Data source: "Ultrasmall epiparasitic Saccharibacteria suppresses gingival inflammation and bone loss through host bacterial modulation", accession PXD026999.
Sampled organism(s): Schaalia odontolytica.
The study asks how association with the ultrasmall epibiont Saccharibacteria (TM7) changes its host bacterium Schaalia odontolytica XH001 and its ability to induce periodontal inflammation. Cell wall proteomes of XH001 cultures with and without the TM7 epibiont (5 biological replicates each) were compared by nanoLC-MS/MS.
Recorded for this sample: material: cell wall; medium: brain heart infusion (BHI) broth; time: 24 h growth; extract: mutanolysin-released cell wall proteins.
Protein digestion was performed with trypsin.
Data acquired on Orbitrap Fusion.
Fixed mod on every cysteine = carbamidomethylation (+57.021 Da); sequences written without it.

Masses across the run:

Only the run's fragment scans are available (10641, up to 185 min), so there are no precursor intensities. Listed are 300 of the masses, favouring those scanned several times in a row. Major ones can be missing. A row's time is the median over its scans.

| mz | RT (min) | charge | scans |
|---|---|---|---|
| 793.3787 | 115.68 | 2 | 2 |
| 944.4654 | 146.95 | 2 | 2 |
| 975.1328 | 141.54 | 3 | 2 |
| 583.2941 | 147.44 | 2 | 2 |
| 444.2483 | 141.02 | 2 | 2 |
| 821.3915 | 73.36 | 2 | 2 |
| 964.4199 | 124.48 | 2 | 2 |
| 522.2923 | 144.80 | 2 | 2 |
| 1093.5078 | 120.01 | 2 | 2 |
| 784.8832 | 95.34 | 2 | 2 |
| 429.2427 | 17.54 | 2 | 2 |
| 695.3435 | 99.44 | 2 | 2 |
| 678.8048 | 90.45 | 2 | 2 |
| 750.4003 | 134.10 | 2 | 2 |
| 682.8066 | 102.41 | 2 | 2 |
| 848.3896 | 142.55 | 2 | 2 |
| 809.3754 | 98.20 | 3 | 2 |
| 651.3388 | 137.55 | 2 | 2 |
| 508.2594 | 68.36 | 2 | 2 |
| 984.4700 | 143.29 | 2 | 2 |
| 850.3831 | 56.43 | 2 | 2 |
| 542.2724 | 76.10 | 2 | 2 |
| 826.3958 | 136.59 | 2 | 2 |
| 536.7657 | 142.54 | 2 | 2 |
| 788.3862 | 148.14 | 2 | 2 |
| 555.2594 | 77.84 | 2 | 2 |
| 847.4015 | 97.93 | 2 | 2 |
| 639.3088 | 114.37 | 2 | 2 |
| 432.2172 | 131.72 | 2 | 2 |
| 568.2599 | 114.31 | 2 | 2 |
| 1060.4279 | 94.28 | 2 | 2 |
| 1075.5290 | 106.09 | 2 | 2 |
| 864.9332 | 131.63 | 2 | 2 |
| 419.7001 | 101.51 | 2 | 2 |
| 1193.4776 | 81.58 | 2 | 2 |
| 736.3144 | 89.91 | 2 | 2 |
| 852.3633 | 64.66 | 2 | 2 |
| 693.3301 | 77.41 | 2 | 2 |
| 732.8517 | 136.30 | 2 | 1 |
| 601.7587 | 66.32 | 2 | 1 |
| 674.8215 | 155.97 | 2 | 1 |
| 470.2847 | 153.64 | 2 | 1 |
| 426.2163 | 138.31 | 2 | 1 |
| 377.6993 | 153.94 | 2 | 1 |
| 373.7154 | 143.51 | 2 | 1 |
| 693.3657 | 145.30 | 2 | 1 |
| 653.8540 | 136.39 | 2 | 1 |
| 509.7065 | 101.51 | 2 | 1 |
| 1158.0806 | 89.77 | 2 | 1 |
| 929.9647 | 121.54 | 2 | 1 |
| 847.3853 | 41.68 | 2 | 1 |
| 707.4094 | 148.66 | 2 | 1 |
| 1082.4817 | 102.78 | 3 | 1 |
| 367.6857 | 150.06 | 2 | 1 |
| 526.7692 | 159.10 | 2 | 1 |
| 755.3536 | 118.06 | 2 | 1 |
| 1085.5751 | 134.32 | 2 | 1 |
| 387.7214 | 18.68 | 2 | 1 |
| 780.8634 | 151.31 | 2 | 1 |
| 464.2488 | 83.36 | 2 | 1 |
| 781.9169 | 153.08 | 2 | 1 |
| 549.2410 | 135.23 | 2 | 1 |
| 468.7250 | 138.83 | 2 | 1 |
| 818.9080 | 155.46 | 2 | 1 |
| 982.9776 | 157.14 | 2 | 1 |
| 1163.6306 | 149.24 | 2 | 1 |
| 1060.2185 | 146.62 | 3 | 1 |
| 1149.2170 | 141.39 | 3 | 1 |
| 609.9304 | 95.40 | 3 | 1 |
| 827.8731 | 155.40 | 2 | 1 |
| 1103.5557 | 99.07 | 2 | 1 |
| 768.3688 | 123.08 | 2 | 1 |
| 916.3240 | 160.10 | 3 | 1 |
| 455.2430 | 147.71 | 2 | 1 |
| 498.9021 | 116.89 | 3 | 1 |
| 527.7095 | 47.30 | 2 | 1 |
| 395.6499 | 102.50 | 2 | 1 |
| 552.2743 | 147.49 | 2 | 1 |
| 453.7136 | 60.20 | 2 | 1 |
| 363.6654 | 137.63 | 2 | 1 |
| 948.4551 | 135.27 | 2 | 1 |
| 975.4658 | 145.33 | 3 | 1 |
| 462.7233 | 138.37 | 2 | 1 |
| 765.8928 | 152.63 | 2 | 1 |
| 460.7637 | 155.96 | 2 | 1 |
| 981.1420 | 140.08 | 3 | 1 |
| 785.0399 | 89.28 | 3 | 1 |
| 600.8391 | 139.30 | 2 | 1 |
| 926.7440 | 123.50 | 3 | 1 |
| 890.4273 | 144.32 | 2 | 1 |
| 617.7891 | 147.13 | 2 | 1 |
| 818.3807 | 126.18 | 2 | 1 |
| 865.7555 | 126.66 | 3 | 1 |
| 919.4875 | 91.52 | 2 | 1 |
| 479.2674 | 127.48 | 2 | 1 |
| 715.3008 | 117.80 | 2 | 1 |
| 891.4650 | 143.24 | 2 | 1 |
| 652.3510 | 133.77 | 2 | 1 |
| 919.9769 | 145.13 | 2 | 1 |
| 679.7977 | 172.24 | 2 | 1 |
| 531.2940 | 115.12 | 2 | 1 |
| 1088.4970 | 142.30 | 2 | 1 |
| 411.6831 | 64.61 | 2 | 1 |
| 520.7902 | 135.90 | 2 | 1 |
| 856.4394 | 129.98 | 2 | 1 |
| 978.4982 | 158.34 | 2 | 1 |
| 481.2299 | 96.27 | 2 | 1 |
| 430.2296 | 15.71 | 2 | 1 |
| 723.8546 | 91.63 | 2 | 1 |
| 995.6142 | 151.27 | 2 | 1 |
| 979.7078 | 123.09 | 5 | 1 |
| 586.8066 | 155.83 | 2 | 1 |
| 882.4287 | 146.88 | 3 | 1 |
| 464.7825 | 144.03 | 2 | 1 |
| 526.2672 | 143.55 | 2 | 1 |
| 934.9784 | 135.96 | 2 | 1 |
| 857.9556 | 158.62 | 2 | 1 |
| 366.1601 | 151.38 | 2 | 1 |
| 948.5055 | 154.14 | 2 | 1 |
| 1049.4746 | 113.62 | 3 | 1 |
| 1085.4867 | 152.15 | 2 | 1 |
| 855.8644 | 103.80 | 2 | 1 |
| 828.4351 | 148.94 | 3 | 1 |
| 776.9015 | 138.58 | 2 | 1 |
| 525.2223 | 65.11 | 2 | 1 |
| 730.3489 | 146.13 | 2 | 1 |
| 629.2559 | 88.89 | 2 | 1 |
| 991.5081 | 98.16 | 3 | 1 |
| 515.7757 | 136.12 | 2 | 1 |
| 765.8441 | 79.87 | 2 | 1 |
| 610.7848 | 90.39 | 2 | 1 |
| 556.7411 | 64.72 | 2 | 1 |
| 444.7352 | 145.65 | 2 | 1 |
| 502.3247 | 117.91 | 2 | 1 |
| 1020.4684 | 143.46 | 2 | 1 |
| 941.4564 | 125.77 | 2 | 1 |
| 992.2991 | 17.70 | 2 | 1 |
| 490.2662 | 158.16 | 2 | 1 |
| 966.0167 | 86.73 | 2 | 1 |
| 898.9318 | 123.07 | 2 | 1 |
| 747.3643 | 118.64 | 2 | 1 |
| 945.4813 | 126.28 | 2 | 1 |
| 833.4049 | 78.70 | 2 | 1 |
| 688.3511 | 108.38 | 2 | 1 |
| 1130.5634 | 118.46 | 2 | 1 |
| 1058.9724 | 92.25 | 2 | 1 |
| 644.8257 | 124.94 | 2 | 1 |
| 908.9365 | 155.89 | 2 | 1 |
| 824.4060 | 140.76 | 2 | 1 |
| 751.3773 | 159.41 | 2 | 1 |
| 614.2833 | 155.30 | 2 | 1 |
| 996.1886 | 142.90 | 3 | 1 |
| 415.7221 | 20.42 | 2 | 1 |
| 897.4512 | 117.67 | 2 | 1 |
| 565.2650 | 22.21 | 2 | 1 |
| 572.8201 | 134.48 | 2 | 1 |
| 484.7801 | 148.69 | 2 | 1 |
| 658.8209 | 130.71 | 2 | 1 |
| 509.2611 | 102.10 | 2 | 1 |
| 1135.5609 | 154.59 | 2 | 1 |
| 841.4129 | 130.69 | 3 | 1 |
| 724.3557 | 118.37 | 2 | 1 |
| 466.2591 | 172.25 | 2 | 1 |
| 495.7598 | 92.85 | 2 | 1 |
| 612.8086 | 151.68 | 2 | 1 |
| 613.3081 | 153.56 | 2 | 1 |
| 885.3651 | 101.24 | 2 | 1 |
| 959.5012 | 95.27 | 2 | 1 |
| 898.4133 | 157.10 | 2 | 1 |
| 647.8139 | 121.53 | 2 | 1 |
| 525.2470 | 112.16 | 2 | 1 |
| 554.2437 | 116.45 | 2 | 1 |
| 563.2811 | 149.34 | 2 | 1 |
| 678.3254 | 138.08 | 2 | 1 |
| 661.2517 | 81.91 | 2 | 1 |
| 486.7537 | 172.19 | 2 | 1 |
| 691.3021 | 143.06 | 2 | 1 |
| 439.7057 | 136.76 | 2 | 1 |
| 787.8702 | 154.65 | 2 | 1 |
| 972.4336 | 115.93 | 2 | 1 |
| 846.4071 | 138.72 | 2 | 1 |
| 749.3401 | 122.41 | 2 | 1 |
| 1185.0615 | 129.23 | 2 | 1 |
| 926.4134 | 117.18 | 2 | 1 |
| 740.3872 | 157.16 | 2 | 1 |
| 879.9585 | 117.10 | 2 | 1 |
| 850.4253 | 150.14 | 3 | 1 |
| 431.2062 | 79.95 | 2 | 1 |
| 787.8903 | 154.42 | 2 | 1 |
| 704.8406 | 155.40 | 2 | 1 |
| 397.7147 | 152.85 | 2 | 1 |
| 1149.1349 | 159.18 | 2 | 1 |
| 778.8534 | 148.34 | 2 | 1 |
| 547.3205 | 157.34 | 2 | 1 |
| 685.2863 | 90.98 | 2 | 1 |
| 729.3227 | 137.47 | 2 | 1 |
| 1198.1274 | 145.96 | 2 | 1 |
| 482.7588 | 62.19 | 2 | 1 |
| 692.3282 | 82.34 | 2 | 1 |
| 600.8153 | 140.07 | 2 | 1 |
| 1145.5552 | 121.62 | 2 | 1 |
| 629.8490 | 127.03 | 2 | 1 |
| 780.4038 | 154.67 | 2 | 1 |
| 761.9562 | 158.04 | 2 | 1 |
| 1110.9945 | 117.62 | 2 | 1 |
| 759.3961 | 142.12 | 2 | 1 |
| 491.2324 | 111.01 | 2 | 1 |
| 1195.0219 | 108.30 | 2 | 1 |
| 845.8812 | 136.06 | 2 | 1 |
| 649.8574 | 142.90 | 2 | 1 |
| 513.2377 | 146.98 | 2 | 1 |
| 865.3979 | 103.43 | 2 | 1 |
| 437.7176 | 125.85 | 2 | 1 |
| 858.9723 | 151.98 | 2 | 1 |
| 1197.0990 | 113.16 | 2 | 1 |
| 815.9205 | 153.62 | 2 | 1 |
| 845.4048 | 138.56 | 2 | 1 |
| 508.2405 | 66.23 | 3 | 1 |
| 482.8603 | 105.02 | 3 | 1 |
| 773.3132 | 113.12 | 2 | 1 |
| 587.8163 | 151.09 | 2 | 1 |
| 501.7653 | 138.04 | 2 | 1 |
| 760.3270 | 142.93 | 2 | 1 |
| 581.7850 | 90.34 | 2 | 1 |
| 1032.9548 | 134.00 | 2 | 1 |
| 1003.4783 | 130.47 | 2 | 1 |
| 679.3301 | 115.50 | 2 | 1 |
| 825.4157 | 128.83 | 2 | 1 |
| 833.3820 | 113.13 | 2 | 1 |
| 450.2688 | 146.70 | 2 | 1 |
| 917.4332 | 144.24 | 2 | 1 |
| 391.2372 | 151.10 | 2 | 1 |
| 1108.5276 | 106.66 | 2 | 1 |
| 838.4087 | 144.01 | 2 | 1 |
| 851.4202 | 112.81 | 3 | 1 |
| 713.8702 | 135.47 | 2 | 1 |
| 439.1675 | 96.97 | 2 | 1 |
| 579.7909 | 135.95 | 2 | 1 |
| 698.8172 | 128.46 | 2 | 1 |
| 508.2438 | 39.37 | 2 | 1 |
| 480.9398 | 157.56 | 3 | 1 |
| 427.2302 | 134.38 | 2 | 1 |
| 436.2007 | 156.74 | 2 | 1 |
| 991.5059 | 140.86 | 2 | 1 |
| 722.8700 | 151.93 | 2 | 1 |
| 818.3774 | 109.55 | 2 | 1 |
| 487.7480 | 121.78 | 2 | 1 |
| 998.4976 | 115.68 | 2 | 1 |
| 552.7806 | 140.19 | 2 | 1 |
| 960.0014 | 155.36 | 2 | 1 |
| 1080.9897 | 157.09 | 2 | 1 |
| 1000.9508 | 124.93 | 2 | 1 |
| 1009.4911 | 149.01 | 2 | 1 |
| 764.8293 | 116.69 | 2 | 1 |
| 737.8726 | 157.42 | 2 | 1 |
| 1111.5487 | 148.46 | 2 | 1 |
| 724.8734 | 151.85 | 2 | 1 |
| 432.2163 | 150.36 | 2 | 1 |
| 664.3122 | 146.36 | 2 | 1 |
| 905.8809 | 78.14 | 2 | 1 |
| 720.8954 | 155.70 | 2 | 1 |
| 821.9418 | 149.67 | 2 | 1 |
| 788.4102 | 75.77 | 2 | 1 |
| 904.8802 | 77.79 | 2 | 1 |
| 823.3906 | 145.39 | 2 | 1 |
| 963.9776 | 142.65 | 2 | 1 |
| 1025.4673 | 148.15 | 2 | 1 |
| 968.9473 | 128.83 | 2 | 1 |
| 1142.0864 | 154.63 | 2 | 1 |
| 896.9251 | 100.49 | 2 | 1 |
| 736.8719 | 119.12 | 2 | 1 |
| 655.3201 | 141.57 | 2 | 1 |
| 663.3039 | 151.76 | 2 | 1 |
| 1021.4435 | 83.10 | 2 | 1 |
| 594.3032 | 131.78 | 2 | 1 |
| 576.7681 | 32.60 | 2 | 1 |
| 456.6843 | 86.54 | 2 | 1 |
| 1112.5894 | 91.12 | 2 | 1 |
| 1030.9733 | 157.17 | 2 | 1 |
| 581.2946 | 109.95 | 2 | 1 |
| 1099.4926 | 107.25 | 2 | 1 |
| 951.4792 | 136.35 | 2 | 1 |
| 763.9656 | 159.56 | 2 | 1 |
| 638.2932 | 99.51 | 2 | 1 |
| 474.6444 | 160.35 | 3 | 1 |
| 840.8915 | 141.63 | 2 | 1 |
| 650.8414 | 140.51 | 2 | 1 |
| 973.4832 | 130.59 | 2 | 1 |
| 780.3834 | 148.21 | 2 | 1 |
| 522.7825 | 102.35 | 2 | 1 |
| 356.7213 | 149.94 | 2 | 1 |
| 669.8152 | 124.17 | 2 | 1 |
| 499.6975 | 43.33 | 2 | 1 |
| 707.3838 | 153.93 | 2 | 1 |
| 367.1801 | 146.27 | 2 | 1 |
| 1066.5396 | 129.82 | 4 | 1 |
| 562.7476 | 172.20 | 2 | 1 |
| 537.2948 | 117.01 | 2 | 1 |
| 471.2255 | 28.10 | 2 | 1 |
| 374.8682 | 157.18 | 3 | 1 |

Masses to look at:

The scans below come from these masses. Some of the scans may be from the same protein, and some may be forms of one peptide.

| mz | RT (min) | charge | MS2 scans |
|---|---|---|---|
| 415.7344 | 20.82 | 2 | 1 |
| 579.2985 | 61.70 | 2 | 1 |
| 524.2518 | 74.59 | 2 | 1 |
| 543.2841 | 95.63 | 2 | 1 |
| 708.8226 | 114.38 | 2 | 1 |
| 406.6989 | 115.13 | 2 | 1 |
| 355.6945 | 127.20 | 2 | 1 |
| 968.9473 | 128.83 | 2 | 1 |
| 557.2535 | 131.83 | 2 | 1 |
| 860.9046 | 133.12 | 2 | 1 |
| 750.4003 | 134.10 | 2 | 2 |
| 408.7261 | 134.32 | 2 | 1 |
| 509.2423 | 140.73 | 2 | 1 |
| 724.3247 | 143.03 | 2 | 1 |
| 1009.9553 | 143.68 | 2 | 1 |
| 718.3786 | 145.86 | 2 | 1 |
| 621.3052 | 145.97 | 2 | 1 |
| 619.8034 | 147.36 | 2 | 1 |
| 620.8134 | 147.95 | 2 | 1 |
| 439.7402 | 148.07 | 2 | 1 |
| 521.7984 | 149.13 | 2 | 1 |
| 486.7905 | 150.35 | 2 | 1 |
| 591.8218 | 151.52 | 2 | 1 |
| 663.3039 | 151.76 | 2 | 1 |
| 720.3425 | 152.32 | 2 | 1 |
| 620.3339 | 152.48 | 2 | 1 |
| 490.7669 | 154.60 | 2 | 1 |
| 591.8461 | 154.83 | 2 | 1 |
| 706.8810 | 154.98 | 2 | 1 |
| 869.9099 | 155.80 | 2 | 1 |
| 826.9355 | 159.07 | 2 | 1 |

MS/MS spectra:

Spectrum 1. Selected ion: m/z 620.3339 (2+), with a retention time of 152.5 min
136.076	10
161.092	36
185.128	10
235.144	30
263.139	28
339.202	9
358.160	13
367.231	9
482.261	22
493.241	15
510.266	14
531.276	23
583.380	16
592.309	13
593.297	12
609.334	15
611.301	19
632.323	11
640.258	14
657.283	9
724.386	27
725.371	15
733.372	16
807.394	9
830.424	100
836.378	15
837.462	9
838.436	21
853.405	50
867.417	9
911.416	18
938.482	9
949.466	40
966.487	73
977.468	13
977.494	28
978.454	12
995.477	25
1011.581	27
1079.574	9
Sequence: GANPGLVDEIIAA (90%)
Source protein: Serine--tRNA ligase (serS, A0A0V8RYT6)
Peak labels:
  161.092 y(2)
  358.160 internal DEI
  367.231 internal PGLV
  482.261 internal PGLVD
  493.241 b(6)-NH3
  510.266 b(6)
  592.309 b(7)-NH3
  609.334 b(7)
  611.301 internal PGLVDE
  836.378 b(9)-NH3
  853.405 b(9)
  949.466 b(10)-NH3
  966.487 b(10)
  1079.574 b(11)

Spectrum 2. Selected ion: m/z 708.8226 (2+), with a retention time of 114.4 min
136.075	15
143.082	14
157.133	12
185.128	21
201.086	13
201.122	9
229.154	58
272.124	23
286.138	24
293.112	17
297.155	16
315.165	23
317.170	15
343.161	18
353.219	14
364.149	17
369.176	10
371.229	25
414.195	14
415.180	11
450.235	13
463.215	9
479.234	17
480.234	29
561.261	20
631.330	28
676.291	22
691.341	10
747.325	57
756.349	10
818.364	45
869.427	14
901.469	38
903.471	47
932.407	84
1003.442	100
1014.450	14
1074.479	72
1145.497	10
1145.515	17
Sequence: AAEAAANAADAEADR (99%)
Source protein: Serine--tRNA ligase (serS, A0A0V8RYT6)
Peak labels:
  143.082 b(2)
  201.086 internal AE
  272.124 b(3)
  315.165 a(4)
  343.161 b(4)
  414.195 b(5)
  561.261 y(5)
  676.291 y(6)
  747.325 y(7)
  818.364 y(8)
  932.407 y(9)
  1003.442 y(10)
  1074.479 y(11)
  1145.515 y(12)

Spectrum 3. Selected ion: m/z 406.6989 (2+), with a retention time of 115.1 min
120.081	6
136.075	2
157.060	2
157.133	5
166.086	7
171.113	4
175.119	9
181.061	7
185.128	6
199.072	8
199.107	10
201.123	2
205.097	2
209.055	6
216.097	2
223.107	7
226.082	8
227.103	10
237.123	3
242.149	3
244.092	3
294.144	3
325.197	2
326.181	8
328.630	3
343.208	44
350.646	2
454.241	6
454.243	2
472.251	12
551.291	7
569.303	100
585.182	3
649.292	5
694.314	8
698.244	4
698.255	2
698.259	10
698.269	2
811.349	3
Sequence: ENPEPAR (95%)
Source protein: Serine--tRNA ligase (serS, A0A0V8RYT6)
Peak labels:
  175.119 y(1)
  199.107 internal PE-CO
  216.097 a(2)
  226.082 b(2)-H2O
  227.103 internal PE
  244.092 b(2)
  325.197 y(3)-H2O
  326.181 y(3)-NH3
  343.208 y(3)
  454.241 y(4)-H2O
  472.251 y(4)
  551.291 y(5)-H2O
  569.303 y(5)

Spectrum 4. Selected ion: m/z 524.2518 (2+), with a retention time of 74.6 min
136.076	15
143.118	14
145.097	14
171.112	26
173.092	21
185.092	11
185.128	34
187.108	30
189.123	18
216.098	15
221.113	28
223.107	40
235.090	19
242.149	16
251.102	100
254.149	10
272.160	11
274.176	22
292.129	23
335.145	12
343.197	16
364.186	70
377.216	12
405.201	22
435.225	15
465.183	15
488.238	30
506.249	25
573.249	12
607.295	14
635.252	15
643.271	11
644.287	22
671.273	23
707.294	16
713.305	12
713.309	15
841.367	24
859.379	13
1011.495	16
Sequence: TAGLDDASQVA (99%)
Source protein: M18 family aminopeptidase (APY09_01540, A0A0V8RYF4)
Peak labels:
  145.097 a(2)
  171.112 y(2)-H2O
  173.092 b(2)
  189.123 y(2)
  343.197 b(4)
  573.249 b(6)
  644.287 b(7)
  713.309 b(8)-H2O
  841.367 b(9)-H2O
  859.379 b(9)

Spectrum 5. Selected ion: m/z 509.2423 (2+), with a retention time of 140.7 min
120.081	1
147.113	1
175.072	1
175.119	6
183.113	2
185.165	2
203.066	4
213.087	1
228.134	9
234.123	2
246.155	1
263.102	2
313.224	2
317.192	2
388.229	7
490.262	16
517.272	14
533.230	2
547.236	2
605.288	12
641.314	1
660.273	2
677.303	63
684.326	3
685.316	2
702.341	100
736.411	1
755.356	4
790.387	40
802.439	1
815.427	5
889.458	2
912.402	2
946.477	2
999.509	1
Sequence: SDIPDSLDR (90%)
Source protein: non-specific serine/threonine protein kinase (APY09_03140, A0A0V8RZC3)
Peak labels:
  175.072 a(2)
  175.119 y(1)
  203.066 b(2)
  213.087 internal PD
  490.262 y(4)
  605.288 y(5)
  684.326 y(6)-H2O
  685.316 y(6)-NH3
  702.341 y(6)
  815.427 y(7)

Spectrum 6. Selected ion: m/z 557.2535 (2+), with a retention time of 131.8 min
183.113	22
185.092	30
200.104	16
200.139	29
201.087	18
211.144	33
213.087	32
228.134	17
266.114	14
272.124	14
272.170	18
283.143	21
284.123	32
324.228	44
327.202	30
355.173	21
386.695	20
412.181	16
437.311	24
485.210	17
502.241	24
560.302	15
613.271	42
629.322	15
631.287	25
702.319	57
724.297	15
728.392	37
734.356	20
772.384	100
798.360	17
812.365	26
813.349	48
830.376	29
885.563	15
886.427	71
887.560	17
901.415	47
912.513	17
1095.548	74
Sequence: DPAQAEFHQA (99%)
Source protein: Glutamate dehydrogenase (APY09_00055, A0A0V8RXL9)
Peak labels:
  185.092 a(2)
  200.104 y(2)-H2O
  201.087 y(2)-NH3
  213.087 b(2)
  266.114 b(3)-H2O
  284.123 b(3)
  355.173 y(3)
  412.181 b(4)
  485.210 y(4)-NH3
  502.241 y(4)
  613.271 y(5)-H2O
  631.287 y(5)
  702.319 y(6)
  812.365 y(7)-H2O
  813.349 y(7)-NH3
  830.376 y(7)
  901.415 y(8)

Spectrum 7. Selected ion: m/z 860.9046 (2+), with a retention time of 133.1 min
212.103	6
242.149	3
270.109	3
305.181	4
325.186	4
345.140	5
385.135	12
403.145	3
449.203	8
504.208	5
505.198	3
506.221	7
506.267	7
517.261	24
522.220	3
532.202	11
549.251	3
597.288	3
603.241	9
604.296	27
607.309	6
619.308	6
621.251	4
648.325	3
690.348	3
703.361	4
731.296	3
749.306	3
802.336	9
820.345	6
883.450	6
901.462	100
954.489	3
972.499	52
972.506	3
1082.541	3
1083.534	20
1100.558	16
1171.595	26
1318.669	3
Sequence: EGTDFAQAPTVSPDGTK (99%)
Source protein: Prolyl oligopeptidase family serine peptidase (FOC40_05445, A0A857AA30)
Peak labels:
  270.109 b(3)-H2O
  305.181 y(3)
  385.135 b(4)-H2O
  403.145 b(4)
  517.261 y(5)
  532.202 b(5)-H2O
  597.288 internal PTVSPD
  603.241 b(6)-H2O
  604.296 y(6)
  621.251 b(6)
  703.361 y(7)
  731.296 b(7)-H2O
  749.306 b(7)
  802.336 b(8)-H2O
  820.345 b(8)
  883.450 y(9)-H2O
  901.462 y(9)
  954.489 y(10)-H2O
  972.499 y(10)
  1082.541 y(11)-H2O
  1083.534 y(11)-NH3
  1100.558 y(11)
  1171.595 y(12)
  1318.669 y(13)

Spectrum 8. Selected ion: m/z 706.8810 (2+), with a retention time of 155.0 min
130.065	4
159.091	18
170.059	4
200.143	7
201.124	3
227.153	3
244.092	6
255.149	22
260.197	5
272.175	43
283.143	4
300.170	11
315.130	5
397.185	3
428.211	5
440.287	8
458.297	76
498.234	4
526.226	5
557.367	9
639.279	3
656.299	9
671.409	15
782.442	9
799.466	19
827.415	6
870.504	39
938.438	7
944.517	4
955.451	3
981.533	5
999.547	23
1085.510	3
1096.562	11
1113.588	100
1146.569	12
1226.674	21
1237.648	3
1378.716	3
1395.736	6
Sequence: WLNEAQNVPTLK (99%)
Source protein: ABC transporter substrate-binding protein (APY09_02955, A0A0V8RZ96)
Peak labels:
  159.091 imm(W)
  244.092 internal NE
  260.197 y(2)
  272.175 a(2)
  300.170 b(2)
  315.130 internal NEA
  397.185 b(3)-NH3
  428.211 internal LNEA
  440.287 y(4)-H2O
  458.297 y(4)
  526.226 b(4)-NH3
  557.367 y(5)
  671.409 y(6)
  782.442 y(7)-NH3
  799.466 y(7)
  870.504 y(8)
  938.438 b(8)-NH3
  981.533 y(9)-H2O
  999.547 y(9)
  1096.562 y(10)-NH3
  1113.588 y(10)
  1226.674 y(11)

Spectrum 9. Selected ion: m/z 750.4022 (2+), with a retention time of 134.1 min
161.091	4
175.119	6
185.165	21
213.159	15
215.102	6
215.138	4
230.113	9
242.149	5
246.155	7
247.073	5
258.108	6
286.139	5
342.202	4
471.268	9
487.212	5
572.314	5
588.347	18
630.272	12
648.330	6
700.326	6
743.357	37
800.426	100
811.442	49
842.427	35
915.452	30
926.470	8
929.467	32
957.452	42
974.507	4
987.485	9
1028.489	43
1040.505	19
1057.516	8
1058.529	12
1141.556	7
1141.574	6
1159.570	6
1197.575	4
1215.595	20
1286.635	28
Sequence: IVAGTQEPDGGVVTR picked at isotope +1 (99%)
Source protein: Glycerophosphodiester phosphodiesterase (APY09_05165, A0A0V8RSB5)
Peak labels:
  175.119 y(1)
  185.165 a(2)
  213.159 b(2)
  230.113 internal TQ
  258.108 internal QE
  588.347 y(6)
  800.426 y(8)
  929.467 y(9)
  1040.505 y(10)-NH3
  1141.556 y(11)-NH3
  1197.575 y(12)-H2O
  1215.595 y(12)
  1286.635 y(13)

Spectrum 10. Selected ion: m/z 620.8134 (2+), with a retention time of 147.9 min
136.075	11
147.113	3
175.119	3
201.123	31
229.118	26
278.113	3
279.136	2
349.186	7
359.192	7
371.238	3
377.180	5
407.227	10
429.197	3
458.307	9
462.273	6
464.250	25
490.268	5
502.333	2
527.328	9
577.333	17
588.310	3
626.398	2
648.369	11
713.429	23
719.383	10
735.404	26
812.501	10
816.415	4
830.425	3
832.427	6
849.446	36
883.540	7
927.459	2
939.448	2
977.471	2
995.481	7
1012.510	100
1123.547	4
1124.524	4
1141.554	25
Sequence: VEYNSALGPYK (99%)
Source protein: Glutamate dehydrogenase (APY09_00055, A0A0V8RXL9)
Peak labels:
  136.075 imm(Y)
  147.113 y(1)
  201.123 a(2)
  229.118 b(2)
  278.113 internal YN
  407.227 y(3)
  464.250 y(4)
  577.333 y(5)
  648.369 y(6)
  735.404 y(7)
  832.427 y(8)-NH3
  849.446 y(8)
  995.481 y(9)-NH3
  1012.510 y(9)
  1123.547 y(10)-H2O
  1124.524 y(10)-NH3
  1141.554 y(10)

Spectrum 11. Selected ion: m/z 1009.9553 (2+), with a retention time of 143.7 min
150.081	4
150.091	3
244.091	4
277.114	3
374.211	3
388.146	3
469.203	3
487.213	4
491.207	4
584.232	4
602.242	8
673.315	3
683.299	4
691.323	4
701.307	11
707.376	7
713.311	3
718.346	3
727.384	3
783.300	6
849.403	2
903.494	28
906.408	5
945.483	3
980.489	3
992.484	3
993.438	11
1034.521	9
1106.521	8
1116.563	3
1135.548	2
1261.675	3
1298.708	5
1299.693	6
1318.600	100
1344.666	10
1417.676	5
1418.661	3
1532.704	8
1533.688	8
Sequence: GSDQVDVPDLSGMTQDQAR (99%)
Source protein: non-specific serine/threonine protein kinase (APY09_03140, A0A0V8RZC3)
Peak labels:
  244.091 internal DQ
  374.211 y(3)
  388.146 b(4)
  469.203 b(5)-H2O
  487.213 b(5)
  584.232 b(6)-H2O
  602.242 b(6)
  673.315 a(7)
  683.299 b(7)-H2O
  701.307 b(7)
  718.346 y(6)
  906.408 y(8)
  993.438 y(9)
  1106.521 y(10)
  1318.600 y(12)
  1417.676 y(13)
  1532.704 y(14)

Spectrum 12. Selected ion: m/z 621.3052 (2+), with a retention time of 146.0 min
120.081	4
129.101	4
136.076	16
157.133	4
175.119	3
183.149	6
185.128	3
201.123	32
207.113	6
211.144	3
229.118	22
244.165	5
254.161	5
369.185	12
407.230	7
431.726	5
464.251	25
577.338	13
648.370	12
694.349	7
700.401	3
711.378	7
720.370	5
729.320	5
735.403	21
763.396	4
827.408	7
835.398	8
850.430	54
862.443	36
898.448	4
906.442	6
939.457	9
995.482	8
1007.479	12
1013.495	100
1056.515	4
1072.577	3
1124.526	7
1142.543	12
Against scan 10, this peptide measures about 0.98 Da heavier. Shared peaks include that scan's b(2), y(3), y(4), y(5), y(6) and y(7). Shifted by that mass: scan 10's y(8) to 850.430, y(9) to 1013.495, y(10) to 1142.543.
Sequence: VEYN(deam)SALGPYK (99%)
Source protein: Glutamate dehydrogenase (APY09_00055, A0A0V8RXL9)
Peak labels:
  129.101 y(1)-H2O
  136.076 imm(Y)
  157.133 internal AL-CO
  185.128 internal AL
  201.123 a(2)
  229.118 b(2)
  407.230 y(3)
  464.251 y(4)
  577.338 y(5)
  648.370 y(6)
  735.403 y(7)
  850.430 y(8)
  995.482 y(9)-H2O
  1013.495 y(9)
  1124.526 y(10)-H2O
  1142.543 y(10)

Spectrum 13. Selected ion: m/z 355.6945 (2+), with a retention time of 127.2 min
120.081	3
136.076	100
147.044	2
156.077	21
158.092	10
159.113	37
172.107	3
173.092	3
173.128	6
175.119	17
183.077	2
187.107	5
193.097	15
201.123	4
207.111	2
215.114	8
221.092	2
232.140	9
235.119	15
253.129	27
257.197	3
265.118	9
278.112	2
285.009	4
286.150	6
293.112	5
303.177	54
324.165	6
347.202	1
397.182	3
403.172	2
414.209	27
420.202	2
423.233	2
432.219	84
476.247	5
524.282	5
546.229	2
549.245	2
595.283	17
Sequence: SVTVAPH (99%)
Source protein: Prolyl oligopeptidase family serine peptidase (FOC40_05445, A0A857AA30)
Peak labels:
  156.077 y(1)
  159.113 a(2)
  187.107 b(2)
  235.119 y(2)-H2O
  253.129 y(2)
  303.177 y(6)-H2O++
  324.165 y(3)
  423.233 y(4)
  524.282 y(5)

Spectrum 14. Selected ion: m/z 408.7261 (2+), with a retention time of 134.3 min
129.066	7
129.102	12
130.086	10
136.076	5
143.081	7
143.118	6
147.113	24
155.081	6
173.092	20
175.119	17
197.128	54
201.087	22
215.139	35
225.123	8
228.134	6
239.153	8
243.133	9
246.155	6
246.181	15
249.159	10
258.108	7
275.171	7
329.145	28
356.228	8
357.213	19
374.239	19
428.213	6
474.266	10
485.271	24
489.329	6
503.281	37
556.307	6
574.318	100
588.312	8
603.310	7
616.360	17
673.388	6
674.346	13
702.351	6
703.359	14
Sequence: ELAEQVK (99%)
Source protein: Serine--tRNA ligase (serS, A0A0V8RYT6)
Peak labels:
  129.102 y(1)-H2O
  130.086 y(1)-NH3
  147.113 y(1)
  173.092 internal AE-CO
  201.087 internal AE
  215.139 a(2)
  225.123 b(2)-H2O
  228.134 internal QV
  243.133 b(2)
  246.181 y(2)
  258.108 internal EQ
  329.145 internal AEQ
  356.228 y(3)-H2O
  357.213 y(3)-NH3
  374.239 y(3)
  428.213 internal AEQV
  485.271 y(4)-H2O
  503.281 y(4)
  556.307 y(5)-H2O
  574.318 y(5)

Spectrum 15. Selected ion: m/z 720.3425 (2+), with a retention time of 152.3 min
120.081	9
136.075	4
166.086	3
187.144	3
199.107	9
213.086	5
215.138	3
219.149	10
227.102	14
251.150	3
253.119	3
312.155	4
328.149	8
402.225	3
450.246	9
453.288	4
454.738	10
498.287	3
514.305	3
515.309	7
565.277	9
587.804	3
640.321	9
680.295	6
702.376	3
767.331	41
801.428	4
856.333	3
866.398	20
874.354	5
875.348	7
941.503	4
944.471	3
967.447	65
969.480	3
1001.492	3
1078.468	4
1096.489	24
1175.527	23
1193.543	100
Sequence: FVPETVSDDAGFR (99%)
Source protein: M18 family aminopeptidase (APY09_01540, A0A0V8RYF4)
Peak labels:
  120.081 imm(F)
  199.107 internal PE-CO
  219.149 a(2)
  227.102 internal PE
  328.149 internal PET
  450.246 y(4)
  565.277 y(5)
  680.295 y(6)
  767.331 y(7)
  866.398 y(8)
  967.447 y(9)
  1096.489 y(10)
  1175.527 y(11)-H2O
  1193.543 y(11)

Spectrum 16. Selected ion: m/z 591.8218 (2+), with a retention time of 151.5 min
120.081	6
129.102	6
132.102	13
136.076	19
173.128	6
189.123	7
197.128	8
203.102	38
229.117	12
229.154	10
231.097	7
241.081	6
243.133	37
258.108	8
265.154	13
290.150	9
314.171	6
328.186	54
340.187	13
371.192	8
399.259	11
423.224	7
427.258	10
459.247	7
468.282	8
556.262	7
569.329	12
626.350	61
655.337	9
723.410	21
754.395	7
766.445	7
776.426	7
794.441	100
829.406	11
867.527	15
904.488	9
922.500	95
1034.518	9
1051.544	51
Sequence: KPELTGPAQEL (99%)
Source protein: Glycine--tRNA ligase (glyQS, A0A0V8RSJ9)
Peak labels:
  132.102 y(1)
  243.133 y(2)-H2O
  258.108 internal QE
  340.187 internal PEL
  371.192 y(3)-H2O
  468.282 b(4)
  569.329 b(5)
  626.350 b(6)
  723.410 b(7)
  766.445 a(8)
  776.426 b(8)-H2O
  794.441 b(8)
  904.488 b(9)-H2O
  922.500 b(9)
  1034.518 b(10)-NH3
  1051.544 b(10)

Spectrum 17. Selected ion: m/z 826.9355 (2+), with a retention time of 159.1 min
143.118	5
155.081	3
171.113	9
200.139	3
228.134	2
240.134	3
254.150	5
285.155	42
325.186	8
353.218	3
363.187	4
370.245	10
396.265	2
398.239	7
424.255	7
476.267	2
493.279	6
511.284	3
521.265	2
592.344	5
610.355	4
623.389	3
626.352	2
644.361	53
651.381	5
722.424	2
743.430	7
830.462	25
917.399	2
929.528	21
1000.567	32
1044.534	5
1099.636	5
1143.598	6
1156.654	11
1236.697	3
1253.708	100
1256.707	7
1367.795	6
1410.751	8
Sequence: GANPGLVDEIIAADAAR (60%)
Source protein: Serine--tRNA ligase (serS, A0A0V8RYT6), if the peptide is right
Peak labels:
  1044.534 y(10)
  1143.598 y(11)
  1256.707 y(12)
  1410.751 y(14)

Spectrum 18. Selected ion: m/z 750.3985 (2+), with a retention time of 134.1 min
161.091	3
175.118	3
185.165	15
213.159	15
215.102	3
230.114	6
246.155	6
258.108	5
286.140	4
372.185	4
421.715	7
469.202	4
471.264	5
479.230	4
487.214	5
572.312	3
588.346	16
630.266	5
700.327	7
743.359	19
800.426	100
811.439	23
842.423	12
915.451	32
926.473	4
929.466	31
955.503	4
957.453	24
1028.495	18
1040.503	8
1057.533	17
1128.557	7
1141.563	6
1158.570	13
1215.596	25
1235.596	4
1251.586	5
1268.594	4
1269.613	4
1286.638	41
Sequence: IVAGTQEPDGGVVTR picked at isotope +1 (99%)
Source protein: Glycerophosphodiester phosphodiesterase (APY09_05165, A0A0V8RSB5)
Peak labels:
  175.118 y(1)
  185.165 a(2)
  213.159 b(2)
  230.114 internal TQ
  258.108 internal QE
  588.346 y(6)
  800.426 y(8)
  929.466 y(9)
  1040.503 y(10)-NH3
  1057.533 y(10)
  1158.570 y(11)
  1215.596 y(12)
  1269.613 y(13)-NH3
  1286.638 y(13)

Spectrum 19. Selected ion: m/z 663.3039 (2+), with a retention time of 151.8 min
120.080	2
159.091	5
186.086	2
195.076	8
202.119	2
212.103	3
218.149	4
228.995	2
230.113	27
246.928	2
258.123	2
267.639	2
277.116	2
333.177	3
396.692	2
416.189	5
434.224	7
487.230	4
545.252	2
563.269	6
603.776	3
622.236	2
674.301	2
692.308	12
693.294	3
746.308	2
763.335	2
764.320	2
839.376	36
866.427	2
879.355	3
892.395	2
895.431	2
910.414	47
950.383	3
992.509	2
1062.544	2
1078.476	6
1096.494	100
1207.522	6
Sequence: TQWAFEETDAK (99%)
Source protein: Glutamate dehydrogenase (APY09_00055, A0A0V8RXL9)
Peak labels:
  120.080 imm(F)
  159.091 imm(W)
  202.119 a(2)
  212.103 b(2)-H2O
  218.149 y(2)
  230.113 b(2)
  258.123 internal WA
  277.116 internal FE
  333.177 y(3)
  416.189 b(3)
  434.224 y(4)
  487.230 b(4)
  545.252 y(5)-H2O
  563.269 y(5)
  603.776 y(10)-H2O++
  674.301 y(6)-H2O
  692.308 y(6)
  746.308 b(6)-NH3
  763.335 b(6)
  839.376 y(7)
  910.414 y(8)
  1078.476 y(9)-H2O
  1096.494 y(9)
  1207.522 y(10)-NH3

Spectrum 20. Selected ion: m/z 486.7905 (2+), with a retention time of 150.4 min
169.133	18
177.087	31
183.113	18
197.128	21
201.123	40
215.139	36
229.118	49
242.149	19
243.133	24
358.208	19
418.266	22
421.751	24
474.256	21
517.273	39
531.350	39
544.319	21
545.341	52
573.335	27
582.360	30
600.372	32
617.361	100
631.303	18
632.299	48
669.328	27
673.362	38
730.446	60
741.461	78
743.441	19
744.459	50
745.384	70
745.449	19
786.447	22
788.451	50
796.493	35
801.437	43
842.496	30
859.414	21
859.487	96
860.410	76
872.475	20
Sequence: LDNVISLAK (98%)
Source protein: Glycine--tRNA ligase (glyQS, A0A0V8RSJ9)
Peak labels:
  201.123 a(2)
  229.118 b(2)
  418.266 y(4)
  531.350 y(5)
  744.459 y(7)
  859.487 y(8)

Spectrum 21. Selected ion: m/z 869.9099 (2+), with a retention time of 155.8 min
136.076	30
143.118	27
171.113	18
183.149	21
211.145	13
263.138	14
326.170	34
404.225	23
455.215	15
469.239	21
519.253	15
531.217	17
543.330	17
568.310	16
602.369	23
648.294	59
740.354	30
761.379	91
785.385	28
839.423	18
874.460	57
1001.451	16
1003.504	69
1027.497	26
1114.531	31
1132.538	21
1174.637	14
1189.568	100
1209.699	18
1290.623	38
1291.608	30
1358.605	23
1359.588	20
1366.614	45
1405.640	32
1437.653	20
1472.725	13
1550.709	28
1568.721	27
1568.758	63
Sequence: AVYDTGEEIIEDATGR (99%)
Source protein: non-specific serine/threonine protein kinase (APY09_03140, A0A0V8RZC3)
Peak labels:
  136.076 imm(Y)
  143.118 a(2)
  171.113 b(2)
  263.138 internal VY
  404.225 y(4)
  519.253 y(5)
  648.294 y(6)
  761.379 y(7)
  874.460 y(8)
  1003.504 y(9)
  1114.531 y(10)-H2O
  1132.538 y(10)
  1189.568 y(11)
  1290.623 y(12)
  1405.640 y(13)
  1550.709 y(14)-H2O
  1568.721 y(14)

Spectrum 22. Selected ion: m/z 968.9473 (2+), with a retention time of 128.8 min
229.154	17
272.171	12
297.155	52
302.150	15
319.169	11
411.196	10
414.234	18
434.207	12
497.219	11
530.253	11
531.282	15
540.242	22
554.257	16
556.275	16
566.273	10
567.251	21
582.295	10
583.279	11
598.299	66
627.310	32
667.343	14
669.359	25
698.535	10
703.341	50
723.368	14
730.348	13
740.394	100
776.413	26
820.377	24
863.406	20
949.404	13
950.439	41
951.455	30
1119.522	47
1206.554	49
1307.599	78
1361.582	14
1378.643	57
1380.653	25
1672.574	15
Sequence: ASN(deam)AGGVATSGLEMQQNSGR picked at isotope +1 (90%)
Source protein: Glutamate dehydrogenase (APY09_00055, A0A0V8RXL9)
Peak labels:
  302.150 y(3)-NH3
  319.169 y(3)
  540.242 b(7)-H2O
  730.348 b(9)
  820.377 y(7)
  949.404 y(8)
  1119.522 y(10)
  1206.554 y(11)
  1307.599 y(12)
  1378.643 y(13)

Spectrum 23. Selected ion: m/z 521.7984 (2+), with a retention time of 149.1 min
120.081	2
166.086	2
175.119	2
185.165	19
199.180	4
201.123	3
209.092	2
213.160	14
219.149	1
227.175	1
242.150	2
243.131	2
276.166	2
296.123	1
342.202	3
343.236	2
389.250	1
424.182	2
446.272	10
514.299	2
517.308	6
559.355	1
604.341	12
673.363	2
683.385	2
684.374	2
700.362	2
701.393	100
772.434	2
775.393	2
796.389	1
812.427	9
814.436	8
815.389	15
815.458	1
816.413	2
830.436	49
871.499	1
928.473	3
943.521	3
Sequence: VIEPSAGLTR (99%)
Source protein: Glycine--tRNA ligase (glyQS, A0A0V8RSJ9)
Peak labels:
  175.119 y(1)
  185.165 a(2)
  213.160 b(2)
  242.150 internal AGL
  276.166 y(2)
  342.202 b(3)
  389.250 y(3)
  446.272 y(4)
  517.308 y(5)
  604.341 y(6)
  683.385 y(7)-H2O
  701.393 y(7)
  812.427 y(8)-H2O
  830.436 y(8)
  943.521 y(9)

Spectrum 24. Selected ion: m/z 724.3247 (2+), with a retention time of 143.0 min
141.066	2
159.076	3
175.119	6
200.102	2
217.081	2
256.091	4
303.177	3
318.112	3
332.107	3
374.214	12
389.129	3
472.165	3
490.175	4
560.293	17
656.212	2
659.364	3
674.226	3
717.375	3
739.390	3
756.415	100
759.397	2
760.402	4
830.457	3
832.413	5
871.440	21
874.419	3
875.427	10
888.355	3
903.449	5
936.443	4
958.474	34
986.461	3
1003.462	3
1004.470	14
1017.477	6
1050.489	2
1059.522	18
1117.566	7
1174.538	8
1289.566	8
Sequence: GTDDTSDPVWAQR (99%)
Source protein: Prolyl oligopeptidase family serine peptidase (FOC40_05445, A0A857AA30)
Peak labels:
  141.066 b(2)-H2O
  159.076 b(2)
  175.119 y(1)
  200.102 internal AQ
  217.081 internal TD
  256.091 b(3)-H2O
  303.177 y(2)
  332.107 internal TDD
  374.214 y(3)
  389.129 b(4)
  472.165 b(5)-H2O
  490.175 b(5)
  560.293 y(4)
  659.364 y(5)
  674.226 b(7)-H2O
  739.390 y(6)-NH3
  756.415 y(6)
  871.440 y(7)
  888.355 b(9)
  958.474 y(8)
  1059.522 y(9)
  1174.538 y(10)
  1289.566 y(11)

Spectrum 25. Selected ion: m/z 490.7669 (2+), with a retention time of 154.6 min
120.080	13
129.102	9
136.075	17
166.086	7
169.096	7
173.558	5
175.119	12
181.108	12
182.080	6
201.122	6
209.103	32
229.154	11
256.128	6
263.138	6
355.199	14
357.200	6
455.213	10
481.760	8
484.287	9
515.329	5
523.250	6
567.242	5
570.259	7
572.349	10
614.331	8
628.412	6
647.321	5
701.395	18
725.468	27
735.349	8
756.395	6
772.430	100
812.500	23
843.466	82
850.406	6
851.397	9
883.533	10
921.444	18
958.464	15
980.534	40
Sequence: HAAEVVAQR (99%)
Source protein: M18 family aminopeptidase (APY09_01540, A0A0V8RYF4)
Peak labels:
  175.119 y(1)
  181.108 a(2)
  209.103 b(2)
  481.760 parent-H2O++
  572.349 y(5)
  701.395 y(6)
  772.430 y(7)
  843.466 y(8)

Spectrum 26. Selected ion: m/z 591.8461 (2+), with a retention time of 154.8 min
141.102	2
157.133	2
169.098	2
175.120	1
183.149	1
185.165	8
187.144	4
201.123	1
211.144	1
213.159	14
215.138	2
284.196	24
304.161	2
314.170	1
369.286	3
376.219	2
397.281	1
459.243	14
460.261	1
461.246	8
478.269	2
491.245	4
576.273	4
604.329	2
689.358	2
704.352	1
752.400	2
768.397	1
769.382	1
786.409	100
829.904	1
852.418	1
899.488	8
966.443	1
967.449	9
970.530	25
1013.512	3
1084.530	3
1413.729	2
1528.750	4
Sequence: IVAIPLDGSAAR (99%)
Source protein: Prolyl oligopeptidase family serine peptidase (FOC40_05445, A0A857AA30)
Peak labels:
  175.120 y(1)
  183.149 internal IP-CO
  185.165 a(2)
  211.144 internal IP
  213.159 b(2)
  284.196 b(3)
  369.286 a(4)
  397.281 b(4)
  461.246 y(5)
  576.273 y(6)
  689.358 y(7)
  768.397 y(8)-H2O
  769.382 y(8)-NH3
  786.409 y(8)
  899.488 y(9)
  970.530 y(10)

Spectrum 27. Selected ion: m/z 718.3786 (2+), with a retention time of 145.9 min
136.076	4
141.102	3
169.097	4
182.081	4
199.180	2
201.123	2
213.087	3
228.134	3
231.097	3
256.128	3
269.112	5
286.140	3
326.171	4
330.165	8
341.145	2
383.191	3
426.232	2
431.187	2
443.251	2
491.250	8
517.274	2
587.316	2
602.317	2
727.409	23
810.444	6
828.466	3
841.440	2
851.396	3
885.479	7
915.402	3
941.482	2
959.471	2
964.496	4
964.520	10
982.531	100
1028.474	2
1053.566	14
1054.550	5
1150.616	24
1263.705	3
Sequence: GDLPAPGTPIEVGGR (99%)
Source protein: Folate-binding protein (APY09_03940, A0A0V8RZK0)
Peak labels:
  141.102 internal PA-CO
  169.097 internal PA
  256.128 internal PGT
  286.140 b(3)
  326.171 internal DLP
  383.191 b(4)
  517.274 y(5)
  727.409 y(7)
  810.444 y(8)-H2O
  828.466 y(8)
  885.479 y(9)
  964.520 y(10)-H2O
  982.531 y(10)
  1053.566 y(11)
  1150.616 y(12)
  1263.705 y(13)

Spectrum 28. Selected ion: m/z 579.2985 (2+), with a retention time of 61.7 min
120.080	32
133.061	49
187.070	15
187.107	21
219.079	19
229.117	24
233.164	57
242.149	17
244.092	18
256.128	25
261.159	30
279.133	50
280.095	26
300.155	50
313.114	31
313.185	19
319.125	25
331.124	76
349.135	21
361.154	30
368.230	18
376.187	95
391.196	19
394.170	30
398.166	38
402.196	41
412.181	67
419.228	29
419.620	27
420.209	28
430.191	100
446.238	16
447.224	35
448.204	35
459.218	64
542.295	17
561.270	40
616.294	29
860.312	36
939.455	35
Sequence: LAAQGTPAGGDVT (60%)
Source protein: M18 family aminopeptidase (APY09_01540, A0A0V8RYF4), if the peptide is right
Peak labels:
  430.191 y(5)-H2O
  448.204 y(5)
  542.295 b(6)
  616.294 y(7)
  939.455 b(11)

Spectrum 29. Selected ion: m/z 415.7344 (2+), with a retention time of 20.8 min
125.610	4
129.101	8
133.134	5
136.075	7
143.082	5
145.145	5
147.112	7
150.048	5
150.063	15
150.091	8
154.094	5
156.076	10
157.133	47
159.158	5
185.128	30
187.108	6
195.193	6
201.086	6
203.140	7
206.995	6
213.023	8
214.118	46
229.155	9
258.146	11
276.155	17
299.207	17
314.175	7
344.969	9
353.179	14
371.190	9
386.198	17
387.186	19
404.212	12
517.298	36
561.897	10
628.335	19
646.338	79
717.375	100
Sequence: LAELQEK (99%)
Source protein: ABC transporter substrate-binding protein (APY09_02955, A0A0V8RZ96)
Peak labels:
  129.101 y(1)-H2O
  147.112 y(1)
  157.133 a(2)
  185.128 b(2)
  201.086 internal AE
  258.146 y(2)-H2O
  276.155 y(2)
  353.179 internal ELQ-H2O
  371.190 internal ELQ
  386.198 y(3)-H2O
  387.186 y(3)-NH3
  404.212 y(3)
  517.298 y(4)
  628.335 y(5)-H2O
  646.338 y(5)
  717.375 y(6)

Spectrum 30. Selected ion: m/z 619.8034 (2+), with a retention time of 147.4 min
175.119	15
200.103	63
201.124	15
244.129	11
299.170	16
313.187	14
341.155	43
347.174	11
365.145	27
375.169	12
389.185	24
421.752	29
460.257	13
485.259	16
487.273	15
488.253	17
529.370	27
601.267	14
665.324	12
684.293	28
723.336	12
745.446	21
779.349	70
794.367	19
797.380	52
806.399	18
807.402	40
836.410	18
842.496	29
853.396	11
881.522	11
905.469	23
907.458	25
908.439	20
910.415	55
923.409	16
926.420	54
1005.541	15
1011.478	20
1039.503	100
Sequence: AQLELDEVHAN (99%)
Source protein: M18 family aminopeptidase (APY09_01540, A0A0V8RYF4)
Peak labels:
  200.103 b(2)
  313.187 b(3)
  341.155 y(3)
  684.293 y(6)
  797.380 y(7)
  926.420 y(8)
  1039.503 y(9)

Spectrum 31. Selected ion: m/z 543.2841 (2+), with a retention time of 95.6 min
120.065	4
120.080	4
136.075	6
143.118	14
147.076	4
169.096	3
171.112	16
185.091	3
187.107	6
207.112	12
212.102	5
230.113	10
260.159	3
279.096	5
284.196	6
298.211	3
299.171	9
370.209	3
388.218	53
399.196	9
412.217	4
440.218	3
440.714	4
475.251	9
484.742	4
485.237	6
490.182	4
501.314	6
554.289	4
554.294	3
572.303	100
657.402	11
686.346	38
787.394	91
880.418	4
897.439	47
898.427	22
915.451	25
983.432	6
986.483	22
Sequence: VAQTNPSPGSK (99%)
Source protein: non-specific serine/threonine protein kinase (APY09_03140, A0A0V8RZC3)
Peak labels:
  143.118 a(2)
  171.112 b(2)
  185.091 internal PS
  212.102 internal NP
  230.113 internal QT
  299.171 b(3)
  370.209 y(4)-H2O
  388.218 y(4)
  475.251 y(5)
  484.742 y(10)-H2O++
  485.237 y(10)-NH3++
  554.294 y(6)-H2O
  572.303 y(6)
  686.346 y(7)
  787.394 y(8)
  897.439 y(9)-H2O
  898.427 y(9)-NH3
  915.451 y(9)
  986.483 y(10)

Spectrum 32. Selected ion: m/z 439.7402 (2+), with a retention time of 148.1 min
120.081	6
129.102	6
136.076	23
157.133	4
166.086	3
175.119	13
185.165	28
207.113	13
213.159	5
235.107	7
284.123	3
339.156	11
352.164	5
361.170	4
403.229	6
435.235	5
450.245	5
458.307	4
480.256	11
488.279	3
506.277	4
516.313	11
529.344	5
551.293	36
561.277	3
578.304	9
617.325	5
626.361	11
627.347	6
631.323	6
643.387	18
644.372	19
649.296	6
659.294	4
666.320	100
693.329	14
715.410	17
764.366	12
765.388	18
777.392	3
Sequence: LVDAGFTR (95%)
Source protein: M18 family aminopeptidase (APY09_01540, A0A0V8RYF4)
Peak labels:
  120.081 imm(F)
  175.119 y(1)
  185.165 a(2)
  213.159 b(2)
  480.256 y(4)
  551.293 y(5)
  649.296 y(6)-NH3
  666.320 y(6)
  765.388 y(7)

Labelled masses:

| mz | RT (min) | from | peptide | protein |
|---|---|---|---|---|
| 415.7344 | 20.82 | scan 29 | LAELQEK | ABC transporter substrate-binding protein (A0A0V8RZ96) |
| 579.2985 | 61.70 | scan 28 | LAAQGTPAGGDVT (uncertain) | M18 family aminopeptidase (A0A0V8RYF4), if the peptide is right |
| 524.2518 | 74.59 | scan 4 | TAGLDDASQVA | M18 family aminopeptidase (A0A0V8RYF4) |
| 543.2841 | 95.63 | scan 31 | VAQTNPSPGSK | non-specific serine/threonine protein kinase (A0A0V8RZC3) |
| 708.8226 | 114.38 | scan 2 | AAEAAANAADAEADR | serS |
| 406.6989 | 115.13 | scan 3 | ENPEPAR | serS |
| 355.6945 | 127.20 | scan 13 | SVTVAPH | Prolyl oligopeptidase family serine peptidase (A0A857AA30) |
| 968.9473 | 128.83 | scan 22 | ASN(deam)AGGVATSGLEMQQNSGR picked at isotope +1 | Glutamate dehydrogenase (A0A0V8RXL9) |
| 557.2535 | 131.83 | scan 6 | DPAQAEFHQA | Glutamate dehydrogenase (A0A0V8RXL9) |
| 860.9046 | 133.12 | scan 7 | EGTDFAQAPTVSPDGTK | Prolyl oligopeptidase family serine peptidase (A0A857AA30) |
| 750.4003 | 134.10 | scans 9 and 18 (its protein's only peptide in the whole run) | IVAGTQEPDGGVVTR picked at isotope +1 | Glycerophosphodiester phosphodiesterase (A0A0V8RSB5) (rests on one peptide) |
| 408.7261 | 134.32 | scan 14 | ELAEQVK | serS |
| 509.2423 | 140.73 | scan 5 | SDIPDSLDR | non-specific serine/threonine protein kinase (A0A0V8RZC3) |
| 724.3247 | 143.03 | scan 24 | GTDDTSDPVWAQR | Prolyl oligopeptidase family serine peptidase (A0A857AA30) |
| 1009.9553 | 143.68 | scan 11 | GSDQVDVPDLSGMTQDQAR | non-specific serine/threonine protein kinase (A0A0V8RZC3) |
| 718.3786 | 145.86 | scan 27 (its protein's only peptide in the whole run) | GDLPAPGTPIEVGGR | Folate-binding protein (A0A0V8RZK0) (rests on one peptide) |
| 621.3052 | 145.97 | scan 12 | VEYN(deam)SALGPYK | Glutamate dehydrogenase (A0A0V8RXL9) |
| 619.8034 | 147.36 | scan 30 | AQLELDEVHAN | M18 family aminopeptidase (A0A0V8RYF4) |
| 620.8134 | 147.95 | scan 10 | VEYNSALGPYK | Glutamate dehydrogenase (A0A0V8RXL9) |
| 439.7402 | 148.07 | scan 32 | LVDAGFTR | M18 family aminopeptidase (A0A0V8RYF4) |
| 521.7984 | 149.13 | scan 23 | VIEPSAGLTR | glyQS |
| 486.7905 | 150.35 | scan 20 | LDNVISLAK | glyQS |
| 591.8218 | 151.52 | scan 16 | KPELTGPAQEL | glyQS |
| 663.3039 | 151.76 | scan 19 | TQWAFEETDAK | Glutamate dehydrogenase (A0A0V8RXL9) |
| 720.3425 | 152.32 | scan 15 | FVPETVSDDAGFR | M18 family aminopeptidase (A0A0V8RYF4) |
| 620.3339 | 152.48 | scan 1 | GANPGLVDEIIAA | serS |
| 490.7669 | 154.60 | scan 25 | HAAEVVAQR | M18 family aminopeptidase (A0A0V8RYF4) |
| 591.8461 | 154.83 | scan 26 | IVAIPLDGSAAR | Prolyl oligopeptidase family serine peptidase (A0A857AA30) |
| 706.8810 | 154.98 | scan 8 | WLNEAQNVPTLK | ABC transporter substrate-binding protein (A0A0V8RZ96) |
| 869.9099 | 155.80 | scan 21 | AVYDTGEEIIEDATGR | non-specific serine/threonine protein kinase (A0A0V8RZC3) |
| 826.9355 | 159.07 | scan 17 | GANPGLVDEIIAADAAR (uncertain) | serS, if the peptide is right |

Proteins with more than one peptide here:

- Scans 1, 2, 3 and 14: 4 peptides of Serine--tRNA ligase (serS, A0A0V8RYT6). These scans cover residues 9-15, 22-34 and 76-97 of its 425 residues. Scan 17 may belong here too.
- Scans 4, 15, 25, 30 and 32: 5 peptides of M18 family aminopeptidase (APY09_01540, A0A0V8RYF4). These scans cover residues 2-12, 28-44, 70-82 and 196-206 of its 434 residues. Scan 28 may belong here too.
- Scans 5, 11, 21 and 31: 4 peptides of non-specific serine/threonine protein kinase (APY09_03140, A0A0V8RZC3). These scans cover residues 75-90, 248-256, 499-509 and 523-541 of its 675 residues.
- Scans 6, 10, 12, 19 and 22: 4 peptides of Glutamate dehydrogenase (APY09_00055, A0A0V8RXL9). These scans cover residues 24-33, 88-98 and 376-406 of its 453 residues.
- Scans 7, 13, 24 and 26: 4 peptides of Prolyl oligopeptidase family serine peptidase (FOC40_05445, A0A857AA30). These scans cover residues 2-8, 157-168, 178-194 and 563-575 of its 666 residues.
- Scans 8 and 29: 2 peptides of ABC transporter substrate-binding protein (APY09_02955, A0A0V8RZ96). These scans cover residues 269-287 of its 287 residues.
- Scans 16, 20 and 23: 3 peptides of Glycine--tRNA ligase (glyQS, A0A0V8RSJ9). These scans cover residues 8-16, 322-331 and 378-388 of its 462 residues.